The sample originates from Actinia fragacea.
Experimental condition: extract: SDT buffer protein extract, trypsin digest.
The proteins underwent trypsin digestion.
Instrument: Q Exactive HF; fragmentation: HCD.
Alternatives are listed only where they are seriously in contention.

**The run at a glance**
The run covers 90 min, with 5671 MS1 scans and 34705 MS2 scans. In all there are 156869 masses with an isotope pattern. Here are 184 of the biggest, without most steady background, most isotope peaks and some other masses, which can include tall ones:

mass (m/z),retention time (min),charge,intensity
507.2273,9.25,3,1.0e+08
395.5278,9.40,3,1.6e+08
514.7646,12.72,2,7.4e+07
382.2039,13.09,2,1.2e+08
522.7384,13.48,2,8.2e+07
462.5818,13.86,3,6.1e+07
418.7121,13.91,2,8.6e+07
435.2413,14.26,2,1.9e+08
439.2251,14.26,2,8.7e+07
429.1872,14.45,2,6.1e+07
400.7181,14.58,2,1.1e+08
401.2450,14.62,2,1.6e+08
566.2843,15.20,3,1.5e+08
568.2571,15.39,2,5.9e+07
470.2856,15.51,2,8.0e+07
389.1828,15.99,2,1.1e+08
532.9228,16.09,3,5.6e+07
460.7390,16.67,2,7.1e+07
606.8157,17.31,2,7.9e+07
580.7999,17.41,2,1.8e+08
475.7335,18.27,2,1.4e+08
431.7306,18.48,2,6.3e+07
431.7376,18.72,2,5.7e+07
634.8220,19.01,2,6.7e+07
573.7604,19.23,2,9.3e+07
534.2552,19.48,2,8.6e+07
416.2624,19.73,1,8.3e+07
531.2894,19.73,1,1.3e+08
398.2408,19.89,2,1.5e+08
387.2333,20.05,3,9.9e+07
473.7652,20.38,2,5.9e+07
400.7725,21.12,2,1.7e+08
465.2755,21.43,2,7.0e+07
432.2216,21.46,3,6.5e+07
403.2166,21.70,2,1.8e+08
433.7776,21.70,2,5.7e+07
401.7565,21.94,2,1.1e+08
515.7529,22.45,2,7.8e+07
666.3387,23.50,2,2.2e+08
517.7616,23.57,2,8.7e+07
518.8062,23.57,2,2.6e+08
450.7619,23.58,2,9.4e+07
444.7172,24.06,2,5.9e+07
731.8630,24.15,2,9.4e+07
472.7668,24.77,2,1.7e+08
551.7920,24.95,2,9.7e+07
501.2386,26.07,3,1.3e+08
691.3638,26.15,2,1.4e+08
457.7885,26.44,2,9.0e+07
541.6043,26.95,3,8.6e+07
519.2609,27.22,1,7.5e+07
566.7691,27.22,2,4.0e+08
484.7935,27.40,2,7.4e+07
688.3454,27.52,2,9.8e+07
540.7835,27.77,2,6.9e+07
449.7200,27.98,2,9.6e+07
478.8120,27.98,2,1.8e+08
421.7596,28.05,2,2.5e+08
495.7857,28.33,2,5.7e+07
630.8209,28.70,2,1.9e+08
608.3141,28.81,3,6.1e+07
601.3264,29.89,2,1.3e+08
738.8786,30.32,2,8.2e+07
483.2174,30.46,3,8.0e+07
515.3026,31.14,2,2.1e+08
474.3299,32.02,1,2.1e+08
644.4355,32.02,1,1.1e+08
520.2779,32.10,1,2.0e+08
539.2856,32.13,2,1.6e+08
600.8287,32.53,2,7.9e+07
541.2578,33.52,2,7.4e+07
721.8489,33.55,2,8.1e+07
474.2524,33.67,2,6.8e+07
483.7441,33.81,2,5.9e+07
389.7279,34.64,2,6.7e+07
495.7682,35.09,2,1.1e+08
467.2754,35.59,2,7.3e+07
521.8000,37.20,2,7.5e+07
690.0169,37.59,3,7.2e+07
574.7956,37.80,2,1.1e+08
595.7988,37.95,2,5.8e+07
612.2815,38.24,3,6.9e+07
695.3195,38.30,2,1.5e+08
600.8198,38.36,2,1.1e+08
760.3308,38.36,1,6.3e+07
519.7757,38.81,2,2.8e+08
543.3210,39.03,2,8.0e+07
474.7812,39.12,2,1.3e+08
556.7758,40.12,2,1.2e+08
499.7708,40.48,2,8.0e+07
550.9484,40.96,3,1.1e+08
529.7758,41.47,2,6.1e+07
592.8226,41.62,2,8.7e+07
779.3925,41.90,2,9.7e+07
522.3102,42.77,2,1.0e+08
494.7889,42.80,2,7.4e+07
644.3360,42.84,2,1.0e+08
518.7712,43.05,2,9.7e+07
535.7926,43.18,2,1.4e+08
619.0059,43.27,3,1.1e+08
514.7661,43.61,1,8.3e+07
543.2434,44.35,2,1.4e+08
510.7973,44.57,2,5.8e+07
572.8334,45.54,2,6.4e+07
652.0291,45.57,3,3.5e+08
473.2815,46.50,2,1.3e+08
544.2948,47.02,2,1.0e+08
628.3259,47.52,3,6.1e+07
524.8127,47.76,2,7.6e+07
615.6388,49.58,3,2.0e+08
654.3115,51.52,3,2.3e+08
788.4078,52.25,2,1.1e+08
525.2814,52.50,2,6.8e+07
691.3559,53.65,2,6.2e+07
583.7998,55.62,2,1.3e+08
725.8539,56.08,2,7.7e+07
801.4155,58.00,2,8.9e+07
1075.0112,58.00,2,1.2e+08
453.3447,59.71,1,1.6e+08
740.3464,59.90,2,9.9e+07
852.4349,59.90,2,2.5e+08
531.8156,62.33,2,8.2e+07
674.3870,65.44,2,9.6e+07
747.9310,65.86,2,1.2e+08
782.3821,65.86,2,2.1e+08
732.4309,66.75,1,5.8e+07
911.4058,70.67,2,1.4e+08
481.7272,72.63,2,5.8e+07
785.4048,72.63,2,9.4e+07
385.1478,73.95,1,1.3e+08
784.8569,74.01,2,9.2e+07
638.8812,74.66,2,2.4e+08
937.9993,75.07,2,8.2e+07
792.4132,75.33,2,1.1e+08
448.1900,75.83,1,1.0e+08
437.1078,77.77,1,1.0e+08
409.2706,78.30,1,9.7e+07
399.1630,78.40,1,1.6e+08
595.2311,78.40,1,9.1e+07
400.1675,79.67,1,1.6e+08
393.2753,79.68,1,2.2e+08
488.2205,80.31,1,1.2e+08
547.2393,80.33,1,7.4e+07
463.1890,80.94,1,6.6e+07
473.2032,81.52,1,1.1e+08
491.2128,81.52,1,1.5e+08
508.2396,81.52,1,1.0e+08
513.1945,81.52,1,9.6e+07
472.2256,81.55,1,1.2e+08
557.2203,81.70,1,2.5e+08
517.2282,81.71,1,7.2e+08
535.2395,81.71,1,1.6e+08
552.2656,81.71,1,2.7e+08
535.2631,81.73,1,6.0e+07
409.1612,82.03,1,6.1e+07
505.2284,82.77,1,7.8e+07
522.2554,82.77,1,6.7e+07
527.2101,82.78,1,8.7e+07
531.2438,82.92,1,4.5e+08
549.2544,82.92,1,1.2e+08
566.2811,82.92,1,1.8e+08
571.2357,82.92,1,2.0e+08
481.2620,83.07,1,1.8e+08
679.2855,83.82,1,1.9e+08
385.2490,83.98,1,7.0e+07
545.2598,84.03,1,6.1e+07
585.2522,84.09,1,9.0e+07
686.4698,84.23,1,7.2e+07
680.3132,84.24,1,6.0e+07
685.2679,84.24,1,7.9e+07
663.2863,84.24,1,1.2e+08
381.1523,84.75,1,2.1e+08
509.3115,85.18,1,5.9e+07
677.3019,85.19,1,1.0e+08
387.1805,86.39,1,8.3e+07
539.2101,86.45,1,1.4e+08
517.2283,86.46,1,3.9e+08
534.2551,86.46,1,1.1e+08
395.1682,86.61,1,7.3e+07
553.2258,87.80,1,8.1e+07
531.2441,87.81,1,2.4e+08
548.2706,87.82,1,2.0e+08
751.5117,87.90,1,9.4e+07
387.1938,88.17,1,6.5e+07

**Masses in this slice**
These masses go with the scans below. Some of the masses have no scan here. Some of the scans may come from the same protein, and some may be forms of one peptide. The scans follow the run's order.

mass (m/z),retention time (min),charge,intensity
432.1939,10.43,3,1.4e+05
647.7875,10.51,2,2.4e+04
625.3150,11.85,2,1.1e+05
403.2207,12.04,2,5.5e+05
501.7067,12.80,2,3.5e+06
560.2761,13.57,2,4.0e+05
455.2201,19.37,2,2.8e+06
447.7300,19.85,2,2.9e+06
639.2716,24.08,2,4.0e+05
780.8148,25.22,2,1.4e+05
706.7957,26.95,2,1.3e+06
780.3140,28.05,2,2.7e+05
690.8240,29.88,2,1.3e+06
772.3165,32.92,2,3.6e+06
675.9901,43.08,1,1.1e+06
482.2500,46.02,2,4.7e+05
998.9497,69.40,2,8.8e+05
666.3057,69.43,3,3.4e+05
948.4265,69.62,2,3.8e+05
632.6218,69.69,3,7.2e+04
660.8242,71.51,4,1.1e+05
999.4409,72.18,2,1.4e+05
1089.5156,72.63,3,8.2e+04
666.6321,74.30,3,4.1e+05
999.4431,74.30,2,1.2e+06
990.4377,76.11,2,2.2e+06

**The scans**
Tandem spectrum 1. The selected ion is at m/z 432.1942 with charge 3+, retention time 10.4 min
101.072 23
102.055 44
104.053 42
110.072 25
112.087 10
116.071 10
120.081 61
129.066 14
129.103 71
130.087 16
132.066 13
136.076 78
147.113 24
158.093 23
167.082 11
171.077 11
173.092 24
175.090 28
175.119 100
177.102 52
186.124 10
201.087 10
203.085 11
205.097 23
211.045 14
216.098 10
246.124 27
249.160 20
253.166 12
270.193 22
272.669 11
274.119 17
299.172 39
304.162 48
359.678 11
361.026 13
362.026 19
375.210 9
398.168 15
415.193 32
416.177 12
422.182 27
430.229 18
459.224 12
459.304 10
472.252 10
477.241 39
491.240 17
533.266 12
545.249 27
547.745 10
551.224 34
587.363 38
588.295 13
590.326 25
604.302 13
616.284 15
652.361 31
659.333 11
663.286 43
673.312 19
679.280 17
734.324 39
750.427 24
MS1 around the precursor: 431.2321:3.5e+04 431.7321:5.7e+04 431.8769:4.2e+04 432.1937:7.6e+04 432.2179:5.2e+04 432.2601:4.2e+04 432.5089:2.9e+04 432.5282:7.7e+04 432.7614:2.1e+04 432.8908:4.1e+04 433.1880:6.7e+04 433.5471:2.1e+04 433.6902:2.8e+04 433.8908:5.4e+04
Ranked matches:
1. C[+57.0215]RDLAGAESC[+57.0215]R (confidence 99%)
Fragment matches:
- Imm-E, 102.055
- Imm-R-17, 112.087
- y1-17, 158.093
- y1, 175.119
- y3-17^2+, 203.085
- y3, 422.182
- b4, 545.249
- y4, 551.224
- a5, 588.295
- b5, 616.284
- b6, 673.312
- y6, 679.280

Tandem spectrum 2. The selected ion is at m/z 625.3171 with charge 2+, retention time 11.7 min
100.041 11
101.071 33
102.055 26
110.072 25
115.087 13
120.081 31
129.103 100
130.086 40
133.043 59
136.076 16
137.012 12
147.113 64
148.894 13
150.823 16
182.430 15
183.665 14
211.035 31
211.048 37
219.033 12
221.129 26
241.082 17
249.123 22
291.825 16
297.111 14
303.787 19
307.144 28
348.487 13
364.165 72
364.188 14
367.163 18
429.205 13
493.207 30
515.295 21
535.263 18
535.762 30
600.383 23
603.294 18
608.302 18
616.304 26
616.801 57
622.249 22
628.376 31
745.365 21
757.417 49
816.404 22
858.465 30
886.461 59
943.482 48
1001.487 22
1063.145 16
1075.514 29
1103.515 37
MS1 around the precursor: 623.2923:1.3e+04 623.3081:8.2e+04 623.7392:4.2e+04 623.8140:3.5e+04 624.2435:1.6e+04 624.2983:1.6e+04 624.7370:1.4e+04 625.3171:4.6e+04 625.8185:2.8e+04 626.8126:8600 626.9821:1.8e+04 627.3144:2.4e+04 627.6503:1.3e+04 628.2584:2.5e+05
Ranked matches:
1. RTGTVLEEGC[+57.0215]K (confidence 99%)
Fragment matches:
- Imm-E, 102.055
- y1-18, 129.103
- y1-17, 130.086
- Imm-C(cam), 133.043
- y1, 147.113
- y2, 307.144
- y3, 364.165
- y4, 493.207
- b5, 515.295
- a6, 600.383
- parent-18^2+, 616.304
- parent-17^2+, 616.801
- y5, 622.249
- b6, 628.376
- b7, 757.417
- a8, 858.465
- b8, 886.461
- b9, 943.482
- y10-18, 1075.514
- b10, 1103.515

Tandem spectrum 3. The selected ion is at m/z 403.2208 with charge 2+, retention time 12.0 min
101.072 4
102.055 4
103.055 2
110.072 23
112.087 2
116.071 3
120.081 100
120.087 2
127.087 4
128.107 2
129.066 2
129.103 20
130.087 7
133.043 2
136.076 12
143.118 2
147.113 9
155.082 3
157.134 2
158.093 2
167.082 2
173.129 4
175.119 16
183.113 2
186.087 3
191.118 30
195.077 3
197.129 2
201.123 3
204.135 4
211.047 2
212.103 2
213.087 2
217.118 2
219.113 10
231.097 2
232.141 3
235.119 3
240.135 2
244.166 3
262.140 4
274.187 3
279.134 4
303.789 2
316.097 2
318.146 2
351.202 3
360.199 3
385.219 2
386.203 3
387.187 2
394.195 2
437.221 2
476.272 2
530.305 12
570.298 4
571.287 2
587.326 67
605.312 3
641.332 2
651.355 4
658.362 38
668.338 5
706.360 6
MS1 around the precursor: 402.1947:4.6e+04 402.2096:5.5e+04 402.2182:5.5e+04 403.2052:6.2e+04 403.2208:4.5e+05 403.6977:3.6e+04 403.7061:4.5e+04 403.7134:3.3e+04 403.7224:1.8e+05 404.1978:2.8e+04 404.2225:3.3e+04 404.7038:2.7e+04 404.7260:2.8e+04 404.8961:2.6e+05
Ranked matches:
1. FAGQQVR (confidence 98%)
Fragment matches:
- Imm-Q, 101.072
- Imm-R-17, 112.087
- Imm-F, 120.081
- internal-AG, 129.066
- y1-17, 158.093
- y1, 175.119
- internal-GQ, 186.087
- a2, 191.118
- b2, 219.113
- y2, 274.187
- y3-17, 385.219
- y4, 530.305
- y5-17, 570.298
- y5, 587.326
- y6-17, 641.332
- y6, 658.362

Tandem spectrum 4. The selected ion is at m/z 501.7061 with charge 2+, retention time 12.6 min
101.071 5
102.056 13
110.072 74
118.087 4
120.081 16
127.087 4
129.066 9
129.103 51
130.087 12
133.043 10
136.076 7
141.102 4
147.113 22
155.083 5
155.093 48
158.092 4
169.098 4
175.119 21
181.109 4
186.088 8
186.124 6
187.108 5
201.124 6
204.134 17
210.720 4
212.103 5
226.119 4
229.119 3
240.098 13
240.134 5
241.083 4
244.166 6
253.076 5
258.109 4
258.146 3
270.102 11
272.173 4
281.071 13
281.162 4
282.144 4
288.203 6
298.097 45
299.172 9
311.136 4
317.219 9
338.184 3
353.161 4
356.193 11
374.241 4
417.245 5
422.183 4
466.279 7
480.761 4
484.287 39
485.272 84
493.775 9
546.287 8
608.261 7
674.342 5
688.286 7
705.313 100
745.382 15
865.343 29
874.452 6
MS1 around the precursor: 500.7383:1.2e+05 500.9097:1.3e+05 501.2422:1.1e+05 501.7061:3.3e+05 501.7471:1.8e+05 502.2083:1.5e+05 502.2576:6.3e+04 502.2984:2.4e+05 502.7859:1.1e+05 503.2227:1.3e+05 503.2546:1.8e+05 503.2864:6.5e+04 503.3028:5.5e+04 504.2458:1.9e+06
Ranked matches:
1. HC[+57.0215]PWSC[+57.0215]R (confidence 99%)
Fragment matches:
- Imm-H, 110.072
- Imm-C(cam), 133.043
- y1-17, 158.092
- y1, 175.119
- a2, 270.102
- b2, 298.097
- y5^2+, 353.161
- y3, 422.183
- y4, 608.261
- y5-17, 688.286
- y5, 705.313
- y6, 865.343

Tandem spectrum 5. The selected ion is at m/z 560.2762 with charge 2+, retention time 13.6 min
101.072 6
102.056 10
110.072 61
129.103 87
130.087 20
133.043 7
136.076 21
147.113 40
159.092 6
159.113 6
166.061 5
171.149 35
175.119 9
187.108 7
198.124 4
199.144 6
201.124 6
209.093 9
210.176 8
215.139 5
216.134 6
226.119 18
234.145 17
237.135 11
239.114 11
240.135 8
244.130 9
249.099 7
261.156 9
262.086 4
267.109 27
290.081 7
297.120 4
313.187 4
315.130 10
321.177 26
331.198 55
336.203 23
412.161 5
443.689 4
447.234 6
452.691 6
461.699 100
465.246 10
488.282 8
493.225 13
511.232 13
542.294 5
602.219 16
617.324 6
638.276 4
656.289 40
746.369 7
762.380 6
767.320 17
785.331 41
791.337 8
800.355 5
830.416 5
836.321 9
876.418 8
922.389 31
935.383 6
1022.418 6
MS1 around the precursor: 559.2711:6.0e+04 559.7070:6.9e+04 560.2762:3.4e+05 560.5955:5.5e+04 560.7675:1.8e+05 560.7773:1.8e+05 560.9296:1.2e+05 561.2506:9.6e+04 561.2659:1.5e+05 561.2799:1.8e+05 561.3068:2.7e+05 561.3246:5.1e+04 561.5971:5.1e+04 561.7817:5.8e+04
Ranked matches:
1. DKNSVEWNK (confidence 98%)
Fragment matches:
- Imm-E, 102.056
- y1-18, 129.103
- y1-17, 130.087
- y1, 147.113
- Imm-W, 159.092
- a2, 216.134
- b2-18, 226.119
- b2, 244.130
- y2, 261.156
- y3, 447.234
- b6-17, 656.289
- y6, 762.380
- y7, 876.418

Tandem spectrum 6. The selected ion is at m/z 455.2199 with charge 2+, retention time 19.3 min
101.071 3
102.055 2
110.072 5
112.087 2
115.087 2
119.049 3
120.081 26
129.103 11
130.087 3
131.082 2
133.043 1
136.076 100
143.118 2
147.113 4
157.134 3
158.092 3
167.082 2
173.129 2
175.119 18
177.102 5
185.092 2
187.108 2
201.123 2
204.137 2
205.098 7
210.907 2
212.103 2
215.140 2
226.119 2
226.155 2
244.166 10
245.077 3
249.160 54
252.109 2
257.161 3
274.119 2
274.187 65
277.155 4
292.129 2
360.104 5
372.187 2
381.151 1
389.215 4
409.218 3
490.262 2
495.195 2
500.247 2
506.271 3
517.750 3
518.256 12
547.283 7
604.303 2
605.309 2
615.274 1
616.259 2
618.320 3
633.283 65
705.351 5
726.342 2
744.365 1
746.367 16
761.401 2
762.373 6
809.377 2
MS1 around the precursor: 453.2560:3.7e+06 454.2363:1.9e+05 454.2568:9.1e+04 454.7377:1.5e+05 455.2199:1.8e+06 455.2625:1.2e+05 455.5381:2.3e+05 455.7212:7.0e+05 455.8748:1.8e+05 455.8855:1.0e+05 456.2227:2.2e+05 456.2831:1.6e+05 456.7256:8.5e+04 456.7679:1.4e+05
Ranked matches:
1. YIDEDVR (confidence 99%)
Fragment matches:
- Imm-E, 102.055
- Imm-R-17, 112.087
- Imm-Y, 136.076
- y1-17, 158.092
- y1, 175.119
- internal-DE, 245.077
- a2, 249.160
- y2-17, 257.161
- y2, 274.187
- b2, 277.155
- internal-DED, 360.104
- y3-17, 372.187
- y3, 389.215
- y4-18, 500.247
- y4, 518.256
- y5-18, 615.274
- y5-17, 616.259
- y5, 633.283
- y6, 746.367

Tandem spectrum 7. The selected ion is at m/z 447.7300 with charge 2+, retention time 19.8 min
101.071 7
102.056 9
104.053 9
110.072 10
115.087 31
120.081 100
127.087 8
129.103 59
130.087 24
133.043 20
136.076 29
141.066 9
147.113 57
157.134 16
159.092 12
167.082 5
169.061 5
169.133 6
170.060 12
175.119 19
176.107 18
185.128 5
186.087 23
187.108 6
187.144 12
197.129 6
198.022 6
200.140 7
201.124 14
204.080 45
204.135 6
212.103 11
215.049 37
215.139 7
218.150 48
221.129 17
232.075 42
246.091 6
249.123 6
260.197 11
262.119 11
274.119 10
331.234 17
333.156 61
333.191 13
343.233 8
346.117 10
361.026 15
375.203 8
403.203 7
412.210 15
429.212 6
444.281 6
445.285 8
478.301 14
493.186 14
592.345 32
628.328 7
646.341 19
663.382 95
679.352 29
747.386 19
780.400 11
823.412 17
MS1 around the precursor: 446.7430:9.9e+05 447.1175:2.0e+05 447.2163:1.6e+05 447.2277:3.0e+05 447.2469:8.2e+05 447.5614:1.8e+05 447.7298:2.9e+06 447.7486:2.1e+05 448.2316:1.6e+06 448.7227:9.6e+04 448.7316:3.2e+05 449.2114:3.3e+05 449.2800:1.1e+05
Ranked matches:
1. AC[+57.0215]ANFIAK (confidence 99%)
Fragment matches:
- Imm-F, 120.081
- y1-18, 129.103
- y1-17, 130.087
- Imm-C(cam), 133.043
- y1, 147.113
- internal-IA-28, 157.134
- internal-IA, 185.128
- internal-AN, 186.087
- y2-18, 200.140
- y2-17, 201.124
- a2, 204.080
- y2, 218.150
- b2, 232.075
- internal-NF, 262.119
- y3, 331.234
- internal-ANF, 333.156
- internal-C[+57.0215]AN, 346.117
- internal-NFI, 375.203
- y7^2+, 412.210
- y4, 478.301
- internal-C[+57.0215]ANF, 493.186
- y5, 592.345
- y6, 663.382
- y7, 823.412

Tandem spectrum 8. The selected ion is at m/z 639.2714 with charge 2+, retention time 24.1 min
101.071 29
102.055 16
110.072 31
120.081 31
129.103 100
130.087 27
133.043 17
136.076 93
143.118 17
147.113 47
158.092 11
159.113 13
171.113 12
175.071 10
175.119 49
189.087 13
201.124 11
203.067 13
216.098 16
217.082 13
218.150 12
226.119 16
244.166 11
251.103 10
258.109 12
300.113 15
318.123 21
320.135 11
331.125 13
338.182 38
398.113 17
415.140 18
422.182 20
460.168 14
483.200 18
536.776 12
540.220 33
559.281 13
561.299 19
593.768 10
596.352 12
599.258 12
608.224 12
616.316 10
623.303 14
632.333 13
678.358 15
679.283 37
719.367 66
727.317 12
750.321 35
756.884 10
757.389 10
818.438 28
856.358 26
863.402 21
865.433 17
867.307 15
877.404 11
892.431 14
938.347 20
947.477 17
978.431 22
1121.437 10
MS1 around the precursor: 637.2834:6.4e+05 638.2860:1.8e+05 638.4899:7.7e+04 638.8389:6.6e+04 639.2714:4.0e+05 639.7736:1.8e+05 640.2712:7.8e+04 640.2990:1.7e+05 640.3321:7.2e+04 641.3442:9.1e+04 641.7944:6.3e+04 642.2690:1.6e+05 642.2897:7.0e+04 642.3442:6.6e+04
Relative to scan 1, the neutral mass is about 17.03 Da lighter. Recurring here: that scan's y1, y3 and y6. Shifted by that mass: scan 1's b5 to 599.258.
Ranked matches:
1. C[+39.9949]RDLAGAESC[+57.0215]R (confidence 75%)
Fragment matches:
- Imm-E, 102.055
- Imm-C(cam), 133.043
- y1-17, 158.092
- y1, 175.119
- internal-GAE, 258.109
- b2, 300.113
- y2-17, 318.123
- b6-17^2+, 320.135
- b3-17, 398.113
- b3, 415.140
- y3, 422.182
- b5, 599.258
- y6, 679.283
- b7, 727.317
- y7, 750.321
- b8, 856.358
- y8, 863.402
- y9, 978.431

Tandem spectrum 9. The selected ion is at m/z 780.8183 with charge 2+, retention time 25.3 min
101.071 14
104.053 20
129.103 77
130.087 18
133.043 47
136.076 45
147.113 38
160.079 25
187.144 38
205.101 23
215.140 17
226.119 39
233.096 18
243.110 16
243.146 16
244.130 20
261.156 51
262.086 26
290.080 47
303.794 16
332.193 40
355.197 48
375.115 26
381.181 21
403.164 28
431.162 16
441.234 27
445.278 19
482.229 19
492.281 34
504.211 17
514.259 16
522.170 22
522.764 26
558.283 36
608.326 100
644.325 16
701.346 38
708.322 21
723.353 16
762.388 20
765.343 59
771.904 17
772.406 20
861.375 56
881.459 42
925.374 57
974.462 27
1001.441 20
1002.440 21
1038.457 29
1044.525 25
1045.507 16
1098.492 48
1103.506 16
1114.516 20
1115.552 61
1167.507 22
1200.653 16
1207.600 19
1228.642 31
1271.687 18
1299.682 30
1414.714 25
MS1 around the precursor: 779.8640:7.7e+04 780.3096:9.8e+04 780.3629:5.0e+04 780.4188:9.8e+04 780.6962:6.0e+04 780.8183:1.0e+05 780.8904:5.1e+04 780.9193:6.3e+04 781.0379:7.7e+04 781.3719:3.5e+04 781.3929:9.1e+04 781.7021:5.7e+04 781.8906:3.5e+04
Ranked matches:
1. MTC[+57.0215]ELC[+57.0215]GPETSM[+15.9949]K isolated at M+1 (confidence 99%)
Fragment matches:
- Imm-M, 104.053
- y1-18, 129.103
- y1-17, 130.087
- Imm-C(cam), 133.043
- y1, 147.113
- a2, 205.101
- b2, 233.096
- b3-18, 375.115
- y3, 381.181
- internal-C[+57.0215]EL, 403.164
- y4, 482.229
- internal-TC[+57.0215]EL, 504.211
- b4, 522.170
- y6-64, 644.325
- y7-64, 701.346
- y6, 708.322
- y7, 765.343
- y8-64, 861.375
- y8, 925.374
- y9-64, 974.462
- y9, 1038.457
- y10-64, 1103.506
- y10, 1167.507

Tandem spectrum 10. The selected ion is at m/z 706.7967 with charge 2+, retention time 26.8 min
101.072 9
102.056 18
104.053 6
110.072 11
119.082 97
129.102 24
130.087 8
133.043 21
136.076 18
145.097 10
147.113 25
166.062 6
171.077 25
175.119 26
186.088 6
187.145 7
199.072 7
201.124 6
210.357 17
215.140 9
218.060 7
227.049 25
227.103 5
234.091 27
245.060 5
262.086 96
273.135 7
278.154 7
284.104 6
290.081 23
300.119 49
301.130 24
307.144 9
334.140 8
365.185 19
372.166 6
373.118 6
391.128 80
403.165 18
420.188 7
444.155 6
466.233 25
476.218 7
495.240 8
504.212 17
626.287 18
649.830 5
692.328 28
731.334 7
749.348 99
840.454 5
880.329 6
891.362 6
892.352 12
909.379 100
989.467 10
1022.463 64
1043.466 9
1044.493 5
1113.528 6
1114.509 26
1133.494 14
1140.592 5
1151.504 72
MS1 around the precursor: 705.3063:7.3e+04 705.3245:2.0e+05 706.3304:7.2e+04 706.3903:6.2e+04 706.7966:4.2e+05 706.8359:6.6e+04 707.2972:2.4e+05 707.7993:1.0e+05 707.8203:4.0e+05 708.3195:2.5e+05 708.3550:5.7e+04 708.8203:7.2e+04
Ranked matches:
1. TC[+57.0215]ELC[+57.0215]GPETSMK (confidence 99%)
Fragment matches:
- Imm-E, 102.056
- Imm-M, 104.053
- y1-18, 129.102
- y1-17, 130.087
- Imm-C(cam), 133.043
- y1, 147.113
- internal-C[+57.0215]G, 218.060
- internal-PE, 227.103
- a2, 234.091
- b2, 262.086
- y2, 278.154
- internal-C[+57.0215]E, 290.081
- y3, 365.185
- b3-18, 373.118
- b3, 391.128
- internal-C[+57.0215]EL, 403.165
- internal-C[+57.0215]GPE, 444.155
- y4, 466.233
- a4, 476.218
- b4, 504.212
- y6, 692.328
- y7-18, 731.334
- y7, 749.348
- y8-18, 891.362
- y8-17, 892.352
- y8, 909.379
- y9, 1022.463
- y10-18, 1133.494
- y10, 1151.504

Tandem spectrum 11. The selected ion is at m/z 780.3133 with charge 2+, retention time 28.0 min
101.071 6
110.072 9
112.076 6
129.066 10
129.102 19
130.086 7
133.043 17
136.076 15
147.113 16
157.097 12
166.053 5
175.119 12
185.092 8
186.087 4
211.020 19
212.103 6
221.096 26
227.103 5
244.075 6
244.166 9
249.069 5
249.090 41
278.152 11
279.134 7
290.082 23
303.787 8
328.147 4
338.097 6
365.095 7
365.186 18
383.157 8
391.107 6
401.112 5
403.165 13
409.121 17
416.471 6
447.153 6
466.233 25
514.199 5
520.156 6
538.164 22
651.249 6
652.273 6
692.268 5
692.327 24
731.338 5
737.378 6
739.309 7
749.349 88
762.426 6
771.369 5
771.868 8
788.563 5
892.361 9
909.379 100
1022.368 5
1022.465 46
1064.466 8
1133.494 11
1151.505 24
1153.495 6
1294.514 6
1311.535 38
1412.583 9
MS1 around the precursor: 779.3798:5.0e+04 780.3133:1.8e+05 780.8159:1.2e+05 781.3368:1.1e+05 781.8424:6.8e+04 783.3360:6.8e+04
Against scan 10, the neutral mass is about 147.03 Da heavier. Recurring here: that scan's y2, y3, y4, y6, y7, y8, y9 and y10. Moved by the same mass: scan 10's b2 to 409.121 (b3 here), b3 to 538.164 (b4 here), b4 to 651.249 (b5 here).
Ranked matches:
1. M[+15.9949]TC[+57.0215]ELC[+57.0215]GPETSMK (confidence 99%)
Fragment matches:
- y1-18, 129.102
- y1-17, 130.086
- Imm-C(cam), 133.043
- y1, 147.113
- b2-64, 185.092
- a2, 221.096
- internal-PE, 227.103
- b2, 249.090
- y2, 278.152
- internal-C[+57.0215]E, 290.082
- internal-PET, 328.147
- y3, 365.186
- b3-18, 391.107
- internal-C[+57.0215]EL, 403.165
- b3, 409.121
- y4, 466.233
- b4-18, 520.156
- b4, 538.164
- b5, 651.249
- y6, 692.327
- y7-18, 731.338
- y7, 749.349
- y8-17, 892.361
- y8, 909.379
- y9, 1022.465
- y10-18, 1133.494
- y10, 1151.505
- y11-17, 1294.514
- y11, 1311.535
- y12, 1412.583

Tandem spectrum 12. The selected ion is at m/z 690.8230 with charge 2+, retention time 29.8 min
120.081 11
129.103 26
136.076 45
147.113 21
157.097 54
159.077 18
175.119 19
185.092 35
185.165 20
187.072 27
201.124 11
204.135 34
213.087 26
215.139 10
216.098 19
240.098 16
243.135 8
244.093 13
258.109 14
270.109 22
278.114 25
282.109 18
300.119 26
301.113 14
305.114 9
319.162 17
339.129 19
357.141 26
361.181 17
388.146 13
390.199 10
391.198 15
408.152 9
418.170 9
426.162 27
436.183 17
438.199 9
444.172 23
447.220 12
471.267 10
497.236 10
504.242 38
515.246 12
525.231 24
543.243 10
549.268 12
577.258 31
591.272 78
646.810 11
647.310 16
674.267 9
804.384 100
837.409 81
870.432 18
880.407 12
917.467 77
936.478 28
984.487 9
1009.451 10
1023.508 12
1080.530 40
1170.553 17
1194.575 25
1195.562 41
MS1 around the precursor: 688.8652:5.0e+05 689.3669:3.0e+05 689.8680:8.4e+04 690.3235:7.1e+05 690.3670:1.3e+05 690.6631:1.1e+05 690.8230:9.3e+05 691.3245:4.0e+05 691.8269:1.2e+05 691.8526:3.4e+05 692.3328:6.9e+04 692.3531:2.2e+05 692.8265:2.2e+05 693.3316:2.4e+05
Ranked matches:
1. GEGGYLINSEGER (confidence 99%)
Fragment matches:
- Imm-Y, 136.076
- a2, 159.077
- y1, 175.119
- b2, 187.072
- a3, 216.098
- b3, 244.093
- internal-GGY, 278.114
- b4, 301.113
- y3, 361.181
- internal-NSEG, 388.146
- internal-GGYL, 391.198
- a6, 549.268
- b6, 577.258
- y6-17, 674.267
- b8, 804.384
- y8, 917.467
- y9, 1080.530
- y11, 1194.575

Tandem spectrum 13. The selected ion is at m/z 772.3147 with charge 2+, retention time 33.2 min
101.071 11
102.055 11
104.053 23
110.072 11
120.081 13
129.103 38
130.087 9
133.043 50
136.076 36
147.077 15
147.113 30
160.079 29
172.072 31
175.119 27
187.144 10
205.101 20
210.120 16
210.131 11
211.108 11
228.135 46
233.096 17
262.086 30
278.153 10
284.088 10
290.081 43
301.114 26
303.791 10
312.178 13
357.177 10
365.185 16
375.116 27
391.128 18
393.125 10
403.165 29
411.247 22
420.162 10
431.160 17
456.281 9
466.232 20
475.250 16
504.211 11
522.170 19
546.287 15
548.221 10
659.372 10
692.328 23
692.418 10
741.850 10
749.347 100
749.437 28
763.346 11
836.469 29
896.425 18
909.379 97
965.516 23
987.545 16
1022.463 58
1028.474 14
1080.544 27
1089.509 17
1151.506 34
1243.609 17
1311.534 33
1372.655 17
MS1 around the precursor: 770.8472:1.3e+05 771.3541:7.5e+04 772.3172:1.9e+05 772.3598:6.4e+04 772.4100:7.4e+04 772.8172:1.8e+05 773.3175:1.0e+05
Relative to scan 11, this peptide measures about 16.00 Da lighter. Shared peaks include that scan's y3, y4, y6, y7, y8, y9, y10 and y11. Moved by the same mass: that scan's b2 to 233.096, b3 to 393.125, b4 to 522.170.
Ranked matches:
1. MTC[+57.0215]ELC[+57.0215]GPETSMK (confidence 90%)
Fragment matches:
- Imm-E, 102.055
- Imm-M, 104.053
- y1-18, 129.103
- y1-17, 130.087
- Imm-C(cam), 133.043
- y1, 147.113
- a2, 205.101
- b2, 233.096
- y2, 278.153
- y3, 365.185
- b3-18, 375.116
- internal-TC[+57.0215]E, 391.128
- b3, 393.125
- internal-C[+57.0215]EL, 403.165
- y4, 466.232
- internal-TC[+57.0215]EL, 504.211
- b4, 522.170
- y6, 692.328
- y7, 749.347
- y8, 909.379
- y9, 1022.463
- y10, 1151.506
- y11, 1311.534

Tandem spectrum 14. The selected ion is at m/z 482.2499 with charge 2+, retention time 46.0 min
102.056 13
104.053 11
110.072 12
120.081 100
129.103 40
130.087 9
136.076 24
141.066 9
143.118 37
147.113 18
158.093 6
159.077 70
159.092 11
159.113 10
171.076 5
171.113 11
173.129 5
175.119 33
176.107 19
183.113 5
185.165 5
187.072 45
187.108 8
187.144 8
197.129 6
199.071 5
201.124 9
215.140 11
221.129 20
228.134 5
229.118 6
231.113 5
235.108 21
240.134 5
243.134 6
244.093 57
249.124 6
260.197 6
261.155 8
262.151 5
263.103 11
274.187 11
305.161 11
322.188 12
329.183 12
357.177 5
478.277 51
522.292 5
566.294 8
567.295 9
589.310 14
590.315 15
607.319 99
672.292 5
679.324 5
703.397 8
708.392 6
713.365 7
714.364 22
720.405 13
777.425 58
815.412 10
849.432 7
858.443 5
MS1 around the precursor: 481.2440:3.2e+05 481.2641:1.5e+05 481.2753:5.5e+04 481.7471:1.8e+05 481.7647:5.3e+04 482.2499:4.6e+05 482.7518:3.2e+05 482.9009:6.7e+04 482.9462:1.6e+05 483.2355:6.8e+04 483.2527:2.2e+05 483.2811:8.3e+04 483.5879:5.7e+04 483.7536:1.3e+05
Ranked matches:
1. DAGIEGVFR (confidence 99%)
Fragment matches:
- Imm-E, 102.056
- Imm-F, 120.081
- internal-GI-28, 143.118
- y1-17, 158.093
- a2, 159.077
- internal-GI, 171.113
- y1, 175.119
- b2, 187.072
- internal-IE-28, 215.140
- internal-IE, 243.134
- b3, 244.093
- y2-17, 305.161
- y2, 322.188
- a4, 329.183
- b4, 357.177
- y4, 478.277
- y5-18, 589.310
- y5, 607.319
- y6, 720.405
- y7, 777.425

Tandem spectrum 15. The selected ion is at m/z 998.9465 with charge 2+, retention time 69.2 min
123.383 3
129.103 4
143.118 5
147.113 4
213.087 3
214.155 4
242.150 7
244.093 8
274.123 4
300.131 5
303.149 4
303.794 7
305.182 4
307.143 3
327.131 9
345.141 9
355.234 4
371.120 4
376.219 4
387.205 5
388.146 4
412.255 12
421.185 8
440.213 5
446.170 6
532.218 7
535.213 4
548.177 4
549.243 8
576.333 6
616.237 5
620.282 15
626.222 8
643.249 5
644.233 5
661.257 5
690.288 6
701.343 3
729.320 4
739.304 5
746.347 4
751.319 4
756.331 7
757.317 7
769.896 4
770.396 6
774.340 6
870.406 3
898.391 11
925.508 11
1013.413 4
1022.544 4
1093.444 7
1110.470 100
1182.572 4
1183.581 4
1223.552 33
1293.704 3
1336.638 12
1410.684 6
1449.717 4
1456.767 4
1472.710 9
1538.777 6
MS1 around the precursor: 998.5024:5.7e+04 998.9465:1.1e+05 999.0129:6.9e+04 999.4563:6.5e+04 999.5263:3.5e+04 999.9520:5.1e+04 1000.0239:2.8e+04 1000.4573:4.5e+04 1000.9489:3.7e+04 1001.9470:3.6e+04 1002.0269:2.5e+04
Ranked matches:
1. TNGDC[+57.0215]LLLPDFMAQNC[+57.0215]K (confidence 90%)
Fragment matches:
- y1-18, 129.103
- y1, 147.113
- internal-PD, 213.087
- internal-C[+57.0215]L, 274.123
- y2, 307.143
- b4-17, 371.120
- internal-C[+57.0215]LL, 387.205
- b4, 388.146
- y3, 421.185
- internal-GDC[+57.0215]L, 446.170
- y4-17, 532.218
- b5, 548.177
- y4, 549.243
- y5, 620.282
- b6-18, 643.249
- b6-17, 644.233
- b6, 661.257
- internal-PDFMAQ, 690.288
- a7, 746.347
- y6, 751.319
- b7-18, 756.331
- b7-17, 757.317
- b7, 774.340
- b8-17, 870.406
- y7, 898.391
- y8, 1013.413
- y9-17, 1093.444
- y9, 1110.470
- y10, 1223.552
- y11, 1336.638
- y12, 1449.717

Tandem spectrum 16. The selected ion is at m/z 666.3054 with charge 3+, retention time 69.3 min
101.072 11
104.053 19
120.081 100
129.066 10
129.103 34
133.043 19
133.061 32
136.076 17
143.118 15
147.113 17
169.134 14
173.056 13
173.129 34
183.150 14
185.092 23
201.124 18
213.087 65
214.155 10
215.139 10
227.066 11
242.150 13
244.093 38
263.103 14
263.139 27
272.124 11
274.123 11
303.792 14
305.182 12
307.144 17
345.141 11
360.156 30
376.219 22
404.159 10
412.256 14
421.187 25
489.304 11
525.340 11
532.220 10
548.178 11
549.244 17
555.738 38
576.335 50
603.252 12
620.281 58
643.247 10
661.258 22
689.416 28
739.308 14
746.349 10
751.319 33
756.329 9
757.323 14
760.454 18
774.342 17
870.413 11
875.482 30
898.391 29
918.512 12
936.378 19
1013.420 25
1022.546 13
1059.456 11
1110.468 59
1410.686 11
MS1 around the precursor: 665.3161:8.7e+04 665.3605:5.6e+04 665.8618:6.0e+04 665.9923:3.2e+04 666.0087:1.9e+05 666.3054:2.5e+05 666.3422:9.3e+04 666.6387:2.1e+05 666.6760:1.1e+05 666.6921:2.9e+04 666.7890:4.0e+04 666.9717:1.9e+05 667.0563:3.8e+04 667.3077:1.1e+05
Same neutral mass as scan 15, in a different charge state and at about the same time. The peaks in common include scan 15's y2, y3, y4, y5, y6, y7, y8 and y9.
Ranked matches:
1. TNGDC[+57.0215]LLLPDFMAQNC[+57.0215]K (confidence 99%)
Fragment matches:
- Imm-Q, 101.072
- Imm-M, 104.053
- Imm-F, 120.081
- y1-18, 129.103
- Imm-C(cam), 133.043
- y1, 147.113
- internal-GD, 173.056
- internal-PD-28, 185.092
- internal-PD, 213.087
- internal-DF, 263.103
- internal-C[+57.0215]L, 274.123
- y2, 307.144
- internal-PDF, 360.156
- y3-17, 404.159
- y3, 421.187
- y4-17, 532.220
- b5, 548.178
- y4, 549.244
- y9^2+, 555.738
- y5-17, 603.252
- y5, 620.281
- b6-18, 643.247
- b6, 661.258
- a7, 746.349
- y6, 751.319
- b7-18, 756.329
- b7-17, 757.323
- b7, 774.342
- b8-17, 870.413
- y7, 898.391
- y8, 1013.420
- y9, 1110.468

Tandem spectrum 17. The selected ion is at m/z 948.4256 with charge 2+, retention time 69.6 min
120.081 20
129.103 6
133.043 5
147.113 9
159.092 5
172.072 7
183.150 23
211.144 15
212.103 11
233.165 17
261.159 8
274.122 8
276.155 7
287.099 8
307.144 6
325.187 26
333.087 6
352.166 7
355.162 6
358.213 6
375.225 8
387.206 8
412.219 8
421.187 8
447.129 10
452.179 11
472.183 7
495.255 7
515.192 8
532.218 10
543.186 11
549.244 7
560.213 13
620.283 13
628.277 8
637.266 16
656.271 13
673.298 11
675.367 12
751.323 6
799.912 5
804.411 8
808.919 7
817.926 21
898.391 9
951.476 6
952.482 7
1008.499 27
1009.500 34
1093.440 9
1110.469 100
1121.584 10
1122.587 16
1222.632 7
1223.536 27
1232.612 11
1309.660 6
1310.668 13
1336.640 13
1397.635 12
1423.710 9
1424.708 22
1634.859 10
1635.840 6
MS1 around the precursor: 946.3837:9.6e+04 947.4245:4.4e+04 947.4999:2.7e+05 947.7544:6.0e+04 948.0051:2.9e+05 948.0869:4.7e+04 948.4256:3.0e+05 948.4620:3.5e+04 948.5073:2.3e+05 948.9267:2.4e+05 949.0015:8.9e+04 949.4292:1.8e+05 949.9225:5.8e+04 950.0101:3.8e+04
Compared with scan 15, the neutral mass is about 101.04 Da lighter. Shared peaks include that scan's y2, y3, y4, y5, y6, y7, y9 and y11. Shifted by that mass: that scan's b4 to 287.099 (b3 here), b5 to 447.129 (b4 here), b6 to 560.213 (b5 here), b7 to 673.298 (b6 here).
Ranked matches:
1. NGDC[+57.0215]LLLPDFMAQNC[+57.0215]K (confidence 99%)
Fragment matches:
- Imm-F, 120.081
- y1-18, 129.103
- Imm-C(cam), 133.043
- y1, 147.113
- b2, 172.072
- b3, 287.099
- y2, 307.144
- internal-GDC[+57.0215], 333.087
- internal-C[+57.0215]LL, 387.206
- y3, 421.187
- b4, 447.129
- y4-17, 532.218
- b5-17, 543.186
- y4, 549.244
- b5, 560.213
- y5, 620.283
- b6-17, 656.271
- b6, 673.298
- y6, 751.323
- y7, 898.391
- y9-17, 1093.440
- y9, 1110.469
- y11, 1336.640

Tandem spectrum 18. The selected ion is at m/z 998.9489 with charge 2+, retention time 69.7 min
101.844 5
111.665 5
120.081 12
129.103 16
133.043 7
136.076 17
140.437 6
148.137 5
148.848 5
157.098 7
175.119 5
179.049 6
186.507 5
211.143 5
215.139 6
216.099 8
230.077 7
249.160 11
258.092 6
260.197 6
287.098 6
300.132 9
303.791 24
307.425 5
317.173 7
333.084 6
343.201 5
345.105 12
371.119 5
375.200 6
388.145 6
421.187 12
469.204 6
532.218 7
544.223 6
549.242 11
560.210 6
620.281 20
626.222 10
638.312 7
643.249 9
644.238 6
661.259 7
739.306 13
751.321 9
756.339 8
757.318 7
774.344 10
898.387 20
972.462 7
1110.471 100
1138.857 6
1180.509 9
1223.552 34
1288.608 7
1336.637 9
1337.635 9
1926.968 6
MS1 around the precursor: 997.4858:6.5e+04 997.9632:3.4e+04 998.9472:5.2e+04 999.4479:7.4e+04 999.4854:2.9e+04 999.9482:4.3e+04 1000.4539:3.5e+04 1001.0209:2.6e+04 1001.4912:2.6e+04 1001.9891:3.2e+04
Same precursor as scan 15. Shared peaks include that scan's y3, y4, y5, y6, y7, y9, y10 and y11.
Ranked matches:
1. TNGDC[+57.0215]LLLPDFMAQNC[+57.0215]K (confidence 99%)
Fragment matches:
- Imm-F, 120.081
- y1-18, 129.103
- Imm-C(cam), 133.043
- internal-LP, 211.143
- b2, 216.099
- internal-NGD, 287.098
- internal-GDC[+57.0215], 333.084
- b4-17, 371.119
- b4, 388.145
- y3, 421.187
- y4-17, 532.218
- y4, 549.242
- y5, 620.281
- b6-18, 643.249
- b6-17, 644.238
- b6, 661.259
- y6, 751.321
- b7-18, 756.339
- b7-17, 757.318
- b7, 774.344
- y7, 898.387
- y9, 1110.471
- y10, 1223.552
- y11, 1336.637
- y11 13C, 1337.635

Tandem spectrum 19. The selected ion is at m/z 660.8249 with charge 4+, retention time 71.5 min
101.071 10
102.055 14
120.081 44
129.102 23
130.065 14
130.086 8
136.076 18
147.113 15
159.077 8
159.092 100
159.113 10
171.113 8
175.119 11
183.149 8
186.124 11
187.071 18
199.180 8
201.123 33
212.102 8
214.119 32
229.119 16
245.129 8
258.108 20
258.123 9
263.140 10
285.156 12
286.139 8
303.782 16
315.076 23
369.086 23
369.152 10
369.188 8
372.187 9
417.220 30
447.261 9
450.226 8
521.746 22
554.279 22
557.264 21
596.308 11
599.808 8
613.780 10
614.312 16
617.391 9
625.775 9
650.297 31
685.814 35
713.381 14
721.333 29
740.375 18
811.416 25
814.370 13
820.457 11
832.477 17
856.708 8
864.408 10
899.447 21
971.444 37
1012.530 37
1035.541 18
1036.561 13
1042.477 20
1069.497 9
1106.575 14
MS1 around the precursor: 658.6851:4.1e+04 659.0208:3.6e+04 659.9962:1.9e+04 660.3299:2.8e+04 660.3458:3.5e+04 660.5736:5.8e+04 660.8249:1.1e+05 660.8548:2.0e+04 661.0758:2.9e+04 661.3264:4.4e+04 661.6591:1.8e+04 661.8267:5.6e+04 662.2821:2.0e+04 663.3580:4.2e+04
Ranked matches:
1. N[+0.9840]GKDVVVEGLWAAGEAAC[+57.0215]ASVHGANR isolated at M+1 (confidence 90%)
Fragment matches:
- Imm-E, 102.055
- internal-AS, 159.077
- Imm-W, 159.092
- internal-GL, 171.113
- y1, 175.119
- internal-GK, 186.124
- internal-EG, 187.071
- internal-VE-28, 201.123
- internal-VE, 229.119
- internal-AGE, 258.108
- b5^2+, 258.123
- internal-VEG, 286.139
- y4, 417.220
- b9^2+, 450.226
- y10^2+, 521.746
- y5, 554.279
- y11^2+, 557.264
- b6-18, 596.308
- b11^2+, 599.808
- b6, 614.312
- y13^2+, 650.297
- y14^2+, 685.814
- b7, 713.381
- y15^2+, 721.333
- y7, 740.375
- y8, 811.416
- y16^2+, 814.370
- b9, 899.447
- y9, 971.444
- b10, 1012.530
- y10, 1042.477

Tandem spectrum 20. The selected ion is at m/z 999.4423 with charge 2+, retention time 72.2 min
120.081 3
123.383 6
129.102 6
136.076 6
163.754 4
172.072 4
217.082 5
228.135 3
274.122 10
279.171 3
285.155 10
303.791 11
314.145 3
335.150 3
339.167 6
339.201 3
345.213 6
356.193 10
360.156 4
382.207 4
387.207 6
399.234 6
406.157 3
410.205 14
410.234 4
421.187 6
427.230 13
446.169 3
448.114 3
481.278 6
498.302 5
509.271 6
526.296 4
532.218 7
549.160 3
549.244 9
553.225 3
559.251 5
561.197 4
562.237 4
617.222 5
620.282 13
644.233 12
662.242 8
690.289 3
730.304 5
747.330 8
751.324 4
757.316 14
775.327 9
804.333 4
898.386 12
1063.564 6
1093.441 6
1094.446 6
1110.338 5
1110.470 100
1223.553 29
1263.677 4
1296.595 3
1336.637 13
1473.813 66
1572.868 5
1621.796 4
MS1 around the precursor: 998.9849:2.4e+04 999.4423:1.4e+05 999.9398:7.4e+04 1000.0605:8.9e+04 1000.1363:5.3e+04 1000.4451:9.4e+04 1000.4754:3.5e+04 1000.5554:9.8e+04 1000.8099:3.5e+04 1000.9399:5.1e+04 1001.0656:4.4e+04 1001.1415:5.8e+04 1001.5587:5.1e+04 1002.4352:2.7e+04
Relative to scan 16, the neutral mass is about 0.98 Da heavier. Shared peaks include that scan's y3, y4, y5, y6, y7 and y9. Shifted by that mass: scan 16's b5 to 549.160, b6 to 662.242, b7 to 775.327.
Ranked matches:
1. TN[+0.9840]GDC[+57.0215]LLLPDFMAQNC[+57.0215]K (confidence 98%)
Fragment matches:
- Imm-F, 120.081
- y1-18, 129.102
- b2, 217.082
- internal-C[+57.0215]L, 274.122
- internal-AQN, 314.145
- internal-PDF, 360.156
- internal-C[+57.0215]LL, 387.207
- y3, 421.187
- internal-GDC[+57.0215]L, 446.169
- internal-N[+0.9840]GDC[+57.0215], 448.114
- y4-17, 532.218
- b5, 549.160
- y4, 549.244
- internal-PDFMA, 562.237
- y5, 620.282
- b6-18, 644.233
- b6, 662.242
- internal-PDFMAQ, 690.289
- a7, 747.330
- y6, 751.324
- b7-18, 757.316
- b7, 775.327
- y7, 898.386
- y9-17, 1093.441
- y9-17 13C, 1094.446
- y9, 1110.470
- y10, 1223.553
- y11, 1336.637

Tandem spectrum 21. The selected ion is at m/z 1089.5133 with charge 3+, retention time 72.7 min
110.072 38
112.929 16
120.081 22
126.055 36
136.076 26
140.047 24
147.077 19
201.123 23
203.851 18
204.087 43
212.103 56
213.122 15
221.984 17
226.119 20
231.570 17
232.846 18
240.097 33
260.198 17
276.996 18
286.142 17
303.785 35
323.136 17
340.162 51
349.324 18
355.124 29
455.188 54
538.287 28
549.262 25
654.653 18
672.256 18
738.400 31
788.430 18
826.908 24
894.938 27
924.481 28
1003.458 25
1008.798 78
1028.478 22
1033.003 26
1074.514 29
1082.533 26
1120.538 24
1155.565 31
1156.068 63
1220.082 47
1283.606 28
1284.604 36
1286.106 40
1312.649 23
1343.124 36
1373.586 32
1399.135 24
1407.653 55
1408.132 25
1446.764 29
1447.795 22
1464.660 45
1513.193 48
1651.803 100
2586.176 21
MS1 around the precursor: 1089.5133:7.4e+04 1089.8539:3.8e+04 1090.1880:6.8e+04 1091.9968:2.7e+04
Ranked matches:
1. AGLPNQDMEFVQ[+0.9840]FHPTGIYGAGC[+57.0215]LITEGSR (confidence 70%)
2. AGLPNQ[+0.9840]DMEFVQFHPTGIYGAGC[+57.0215]LITEGSR (confidence 10%)
3. AGLPN[+0.9840]QDMEFVQFHPTGIYGAGC[+57.0215]LITEGSR (confidence 5%)
Localization is not certain.
Fragment matches for the first candidate:
- Imm-H, 110.072
- Imm-F, 120.081
- Imm-Y, 136.076
- internal-PNQ, 340.162
- internal-PNQD, 455.188
- y5, 549.262
- y17^2+, 894.938
- y19^2+, 1033.003
- y20^2+, 1082.533
- y11, 1120.538
- y21^2+, 1156.068
- y12, 1283.606
- y12 13C, 1284.604
- y23^2+, 1286.106
- y25-17^2+, 1399.135
- y25^2+, 1407.653
- y26^2+, 1464.660
- y27^2+, 1513.193
- y16, 1651.803

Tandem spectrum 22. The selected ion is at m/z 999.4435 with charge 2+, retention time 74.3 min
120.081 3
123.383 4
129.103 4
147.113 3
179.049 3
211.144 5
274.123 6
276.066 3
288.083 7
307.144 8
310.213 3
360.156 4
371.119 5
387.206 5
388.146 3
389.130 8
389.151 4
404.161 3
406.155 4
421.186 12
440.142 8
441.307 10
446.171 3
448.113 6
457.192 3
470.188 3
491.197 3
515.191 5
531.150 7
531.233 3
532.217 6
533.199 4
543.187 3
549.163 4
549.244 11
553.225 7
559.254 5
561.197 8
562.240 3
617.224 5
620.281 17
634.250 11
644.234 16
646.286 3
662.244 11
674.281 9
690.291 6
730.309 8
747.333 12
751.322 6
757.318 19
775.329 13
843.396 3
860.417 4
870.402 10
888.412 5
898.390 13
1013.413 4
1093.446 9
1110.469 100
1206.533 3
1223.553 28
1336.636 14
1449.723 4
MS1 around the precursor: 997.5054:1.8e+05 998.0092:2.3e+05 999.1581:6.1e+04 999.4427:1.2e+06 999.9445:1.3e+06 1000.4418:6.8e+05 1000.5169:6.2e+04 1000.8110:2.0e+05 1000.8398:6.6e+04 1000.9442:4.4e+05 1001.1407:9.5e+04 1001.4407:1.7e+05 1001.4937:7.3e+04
The same precursor as scan 20, but 2 min later. Shared peaks include scan 20's y3, y4, y5, y6, y7, y9, y10 and y11.
Ranked matches:
1. TN[+0.9840]GDC[+57.0215]LLLPDFMAQNC[+57.0215]K (confidence 95%)
Fragment matches:
- Imm-F, 120.081
- y1-18, 129.103
- y1, 147.113
- internal-LP, 211.144
- internal-C[+57.0215]L, 274.123
- internal-DC[+57.0215], 276.066
- internal-N[+0.9840]GD, 288.083
- y2, 307.144
- internal-PDF, 360.156
- b4-18, 371.119
- internal-C[+57.0215]LL, 387.206
- b4, 389.130
- internal-DC[+57.0215]L, 389.151
- y3-17, 404.161
- y3, 421.186
- internal-GDC[+57.0215]L, 446.171
- internal-N[+0.9840]GDC[+57.0215], 448.113
- internal-PDFM, 491.197
- b5-18, 531.150
- y4-18, 531.233
- y4-17, 532.217
- b5, 549.163
- y4, 549.244
- y5, 620.281
- a6, 634.250
- b6-18, 644.234
- b6, 662.244
- internal-PDFMAQ, 690.291
- a7, 747.333
- y6, 751.322
- b7-18, 757.318
- b7, 775.329
- a8, 860.417
- b8-18, 870.402
- b8, 888.412
- y7, 898.390
- y8, 1013.413
- y9-17, 1093.446
- y9, 1110.469
- y10-17, 1206.533
- y10, 1223.553
- y11, 1336.636
- y12, 1449.723

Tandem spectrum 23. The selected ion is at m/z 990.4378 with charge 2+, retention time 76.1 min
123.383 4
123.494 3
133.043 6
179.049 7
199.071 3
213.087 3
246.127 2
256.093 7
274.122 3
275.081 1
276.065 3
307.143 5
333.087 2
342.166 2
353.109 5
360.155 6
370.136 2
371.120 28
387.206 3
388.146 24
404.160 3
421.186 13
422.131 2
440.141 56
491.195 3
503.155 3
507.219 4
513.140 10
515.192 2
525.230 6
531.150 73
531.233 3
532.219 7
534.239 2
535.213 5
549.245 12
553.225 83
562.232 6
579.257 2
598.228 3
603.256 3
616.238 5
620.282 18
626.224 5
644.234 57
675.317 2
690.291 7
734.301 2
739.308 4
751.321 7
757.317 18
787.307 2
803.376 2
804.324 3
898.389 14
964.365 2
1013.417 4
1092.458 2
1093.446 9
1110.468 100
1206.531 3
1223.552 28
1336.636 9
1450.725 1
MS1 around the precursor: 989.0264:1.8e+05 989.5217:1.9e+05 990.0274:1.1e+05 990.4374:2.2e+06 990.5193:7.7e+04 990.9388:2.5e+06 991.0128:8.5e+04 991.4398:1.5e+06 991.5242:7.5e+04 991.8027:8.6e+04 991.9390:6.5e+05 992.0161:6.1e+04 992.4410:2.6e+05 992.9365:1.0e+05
Against scan 15, this peptide measures about 17.02 Da lighter. Shared peaks include that scan's y4, y5, y6, y7, y8, y9, y10 and y11. Moved by the same mass: that scan's b4 to 371.120, b5 to 531.150, b6 to 644.234, b7 to 757.317.
Ranked matches:
1. TN[-17.0265]GDC[+57.0215]LLLPDFMAQNC[+57.0215]K (confidence 70%)
Fragment matches:
- Imm-C(cam), 133.043
- b2, 199.071
- internal-PD, 213.087
- internal-C[+57.0215]L-28, 246.127
- b3, 256.093
- internal-C[+57.0215]L, 274.122
- internal-NC[+57.0215], 275.081
- internal-DC[+57.0215], 276.065
- y2, 307.143
- internal-GDC[+57.0215], 333.087
- b4-18, 353.109
- internal-PDF, 360.155
- b4, 371.120
- internal-C[+57.0215]LL, 387.206
- y3-17, 404.160
- y3, 421.186
- internal-PDFM, 491.195
- a5, 503.155
- b5-18, 513.140
- b5, 531.150
- y4-18, 531.233
- y4-17, 532.219
- y4, 549.245
- internal-PDFMA, 562.232
- y5-17, 603.256
- a6, 616.238
- y5, 620.282
- b6-18, 626.224
- b6, 644.234
- internal-PDFMAQ, 690.291
- y6-17, 734.301
- b7-18, 739.308
- y6, 751.321
- b7, 757.317
- y7, 898.389
- y8, 1013.417
- y9-18, 1092.458
- y9-17, 1093.446
- y9, 1110.468
- y10-17, 1206.531
- y10, 1223.552
- y11, 1336.636

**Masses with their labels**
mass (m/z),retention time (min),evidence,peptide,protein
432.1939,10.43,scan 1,C[+57.0215]RDLAGAESC[+57.0215]R,Uncharacterized protein LOC116291117 (A0A6P8HCD2)
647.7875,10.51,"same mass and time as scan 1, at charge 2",C[+57.0215]RDLAGAESC[+57.0215]R,Uncharacterized protein LOC116291117 (A0A6P8HCD2)
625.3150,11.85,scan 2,RTGTVLEEGC[+57.0215]K,"Succinate dehydrogenase [ubiquinone] flavoprotein subunit, mitochondrial (A0A6P8HUS3)"
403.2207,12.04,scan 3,FAGQQVR,Xanthine dehydrogenase/oxidase-like (A0A6P8HRR6)
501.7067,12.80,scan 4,HC[+57.0215]PWSC[+57.0215]R,Uncharacterized protein LOC116291117 (A0A6P8HCD2)
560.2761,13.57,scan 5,DKNSVEWNK,Uncharacterized protein LOC116291117 (A0A6P8HCD2)
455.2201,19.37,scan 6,YIDEDVR,Uncharacterized protein LOC116291117 (A0A6P8HCD2)
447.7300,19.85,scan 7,AC[+57.0215]ANFIAK,"Succinate dehydrogenase [ubiquinone] flavoprotein subunit, mitochondrial (A0A6P8HUS3)"
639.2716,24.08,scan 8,C[+39.9949]RDLAGAESC[+57.0215]R (uncertain),"Uncharacterized protein LOC116291117 (A0A6P8HCD2), if the peptide is right"
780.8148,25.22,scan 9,MTC[+57.0215]ELC[+57.0215]GPETSM[+15.9949]K isolated at M+1,Uncharacterized protein LOC116291117 (A0A6P8HCD2)
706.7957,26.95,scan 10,TC[+57.0215]ELC[+57.0215]GPETSMK,Uncharacterized protein LOC116291117 (A0A6P8HCD2)
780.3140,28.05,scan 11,M[+15.9949]TC[+57.0215]ELC[+57.0215]GPETSMK,Uncharacterized protein LOC116291117 (A0A6P8HCD2)
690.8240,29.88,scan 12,GEGGYLINSEGER,"Succinate dehydrogenase [ubiquinone] flavoprotein subunit, mitochondrial (A0A6P8HUS3)"
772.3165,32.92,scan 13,MTC[+57.0215]ELC[+57.0215]GPETSMK,Uncharacterized protein LOC116291117 (A0A6P8HCD2)
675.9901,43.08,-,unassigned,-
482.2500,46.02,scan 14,DAGIEGVFR,Xanthine dehydrogenase/oxidase-like (A0A6P8HRR6)
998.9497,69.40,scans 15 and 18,TNGDC[+57.0215]LLLPDFMAQNC[+57.0215]K,Uncharacterized protein LOC116291117 (A0A6P8HCD2)
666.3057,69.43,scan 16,TNGDC[+57.0215]LLLPDFMAQNC[+57.0215]K,Uncharacterized protein LOC116291117 (A0A6P8HCD2)
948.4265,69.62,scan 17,NGDC[+57.0215]LLLPDFMAQNC[+57.0215]K,Uncharacterized protein LOC116291117 (A0A6P8HCD2)
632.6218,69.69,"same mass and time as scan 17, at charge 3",NGDC[+57.0215]LLLPDFMAQNC[+57.0215]K,Uncharacterized protein LOC116291117 (A0A6P8HCD2)
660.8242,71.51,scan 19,N[+0.9840]GKDVVVEGLWAAGEAAC[+57.0215]ASVHGANR isolated at M+1,"Succinate dehydrogenase [ubiquinone] flavoprotein subunit, mitochondrial (A0A6P8HUS3)"
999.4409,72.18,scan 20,TN[+0.9840]GDC[+57.0215]LLLPDFMAQNC[+57.0215]K,Uncharacterized protein LOC116291117 (A0A6P8HCD2)
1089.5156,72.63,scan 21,AGLPNQDMEFVQ[+0.9840]FHPTGIYGAGC[+57.0215]LITEGSR (site uncertain),"Succinate dehydrogenase [ubiquinone] flavoprotein subunit, mitochondrial (A0A6P8HUS3)"
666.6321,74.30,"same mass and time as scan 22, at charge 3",TN[+0.9840]GDC[+57.0215]LLLPDFMAQNC[+57.0215]K,Uncharacterized protein LOC116291117 (A0A6P8HCD2)
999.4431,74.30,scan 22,TN[+0.9840]GDC[+57.0215]LLLPDFMAQNC[+57.0215]K,Uncharacterized protein LOC116291117 (A0A6P8HCD2)
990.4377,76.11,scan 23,TN[-17.0265]GDC[+57.0215]LLLPDFMAQNC[+57.0215]K (uncertain),"Uncharacterized protein LOC116291117 (A0A6P8HCD2), if the peptide is right"

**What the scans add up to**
- Scans 1, 4, 5, 6, 9, 10, 11, 13, 15, 16, 17, 18, 20 and 22: 8 peptides of Uncharacterized protein LOC116291117 (LOC116291117, A0A6P8HCD2, Actinia tenebrosa). These scans cover residues 217-225, 560-570, 1115-1121 and 1147-1183 of its 1418 residues. Scans 8 and 23 may belong here too.
- Scans 2, 7, 12, 19 and 21: 5 peptides of Succinate dehydrogenase [ubiquinone] flavoprotein subunit, mitochondrial (LOC116293155, A0A6P8HUS3, Actinia tenebrosa). These scans cover residues 283-325, 426-451, 466-473 and 527-537 of its 664 residues.
- Scans 3 and 14: 2 peptides of Xanthine dehydrogenase/oxidase-like (LOC116292241, A0A6P8HRR6, Actinia tenebrosa). These scans cover residues 288-294 and 1241-1249 of its 1285 residues.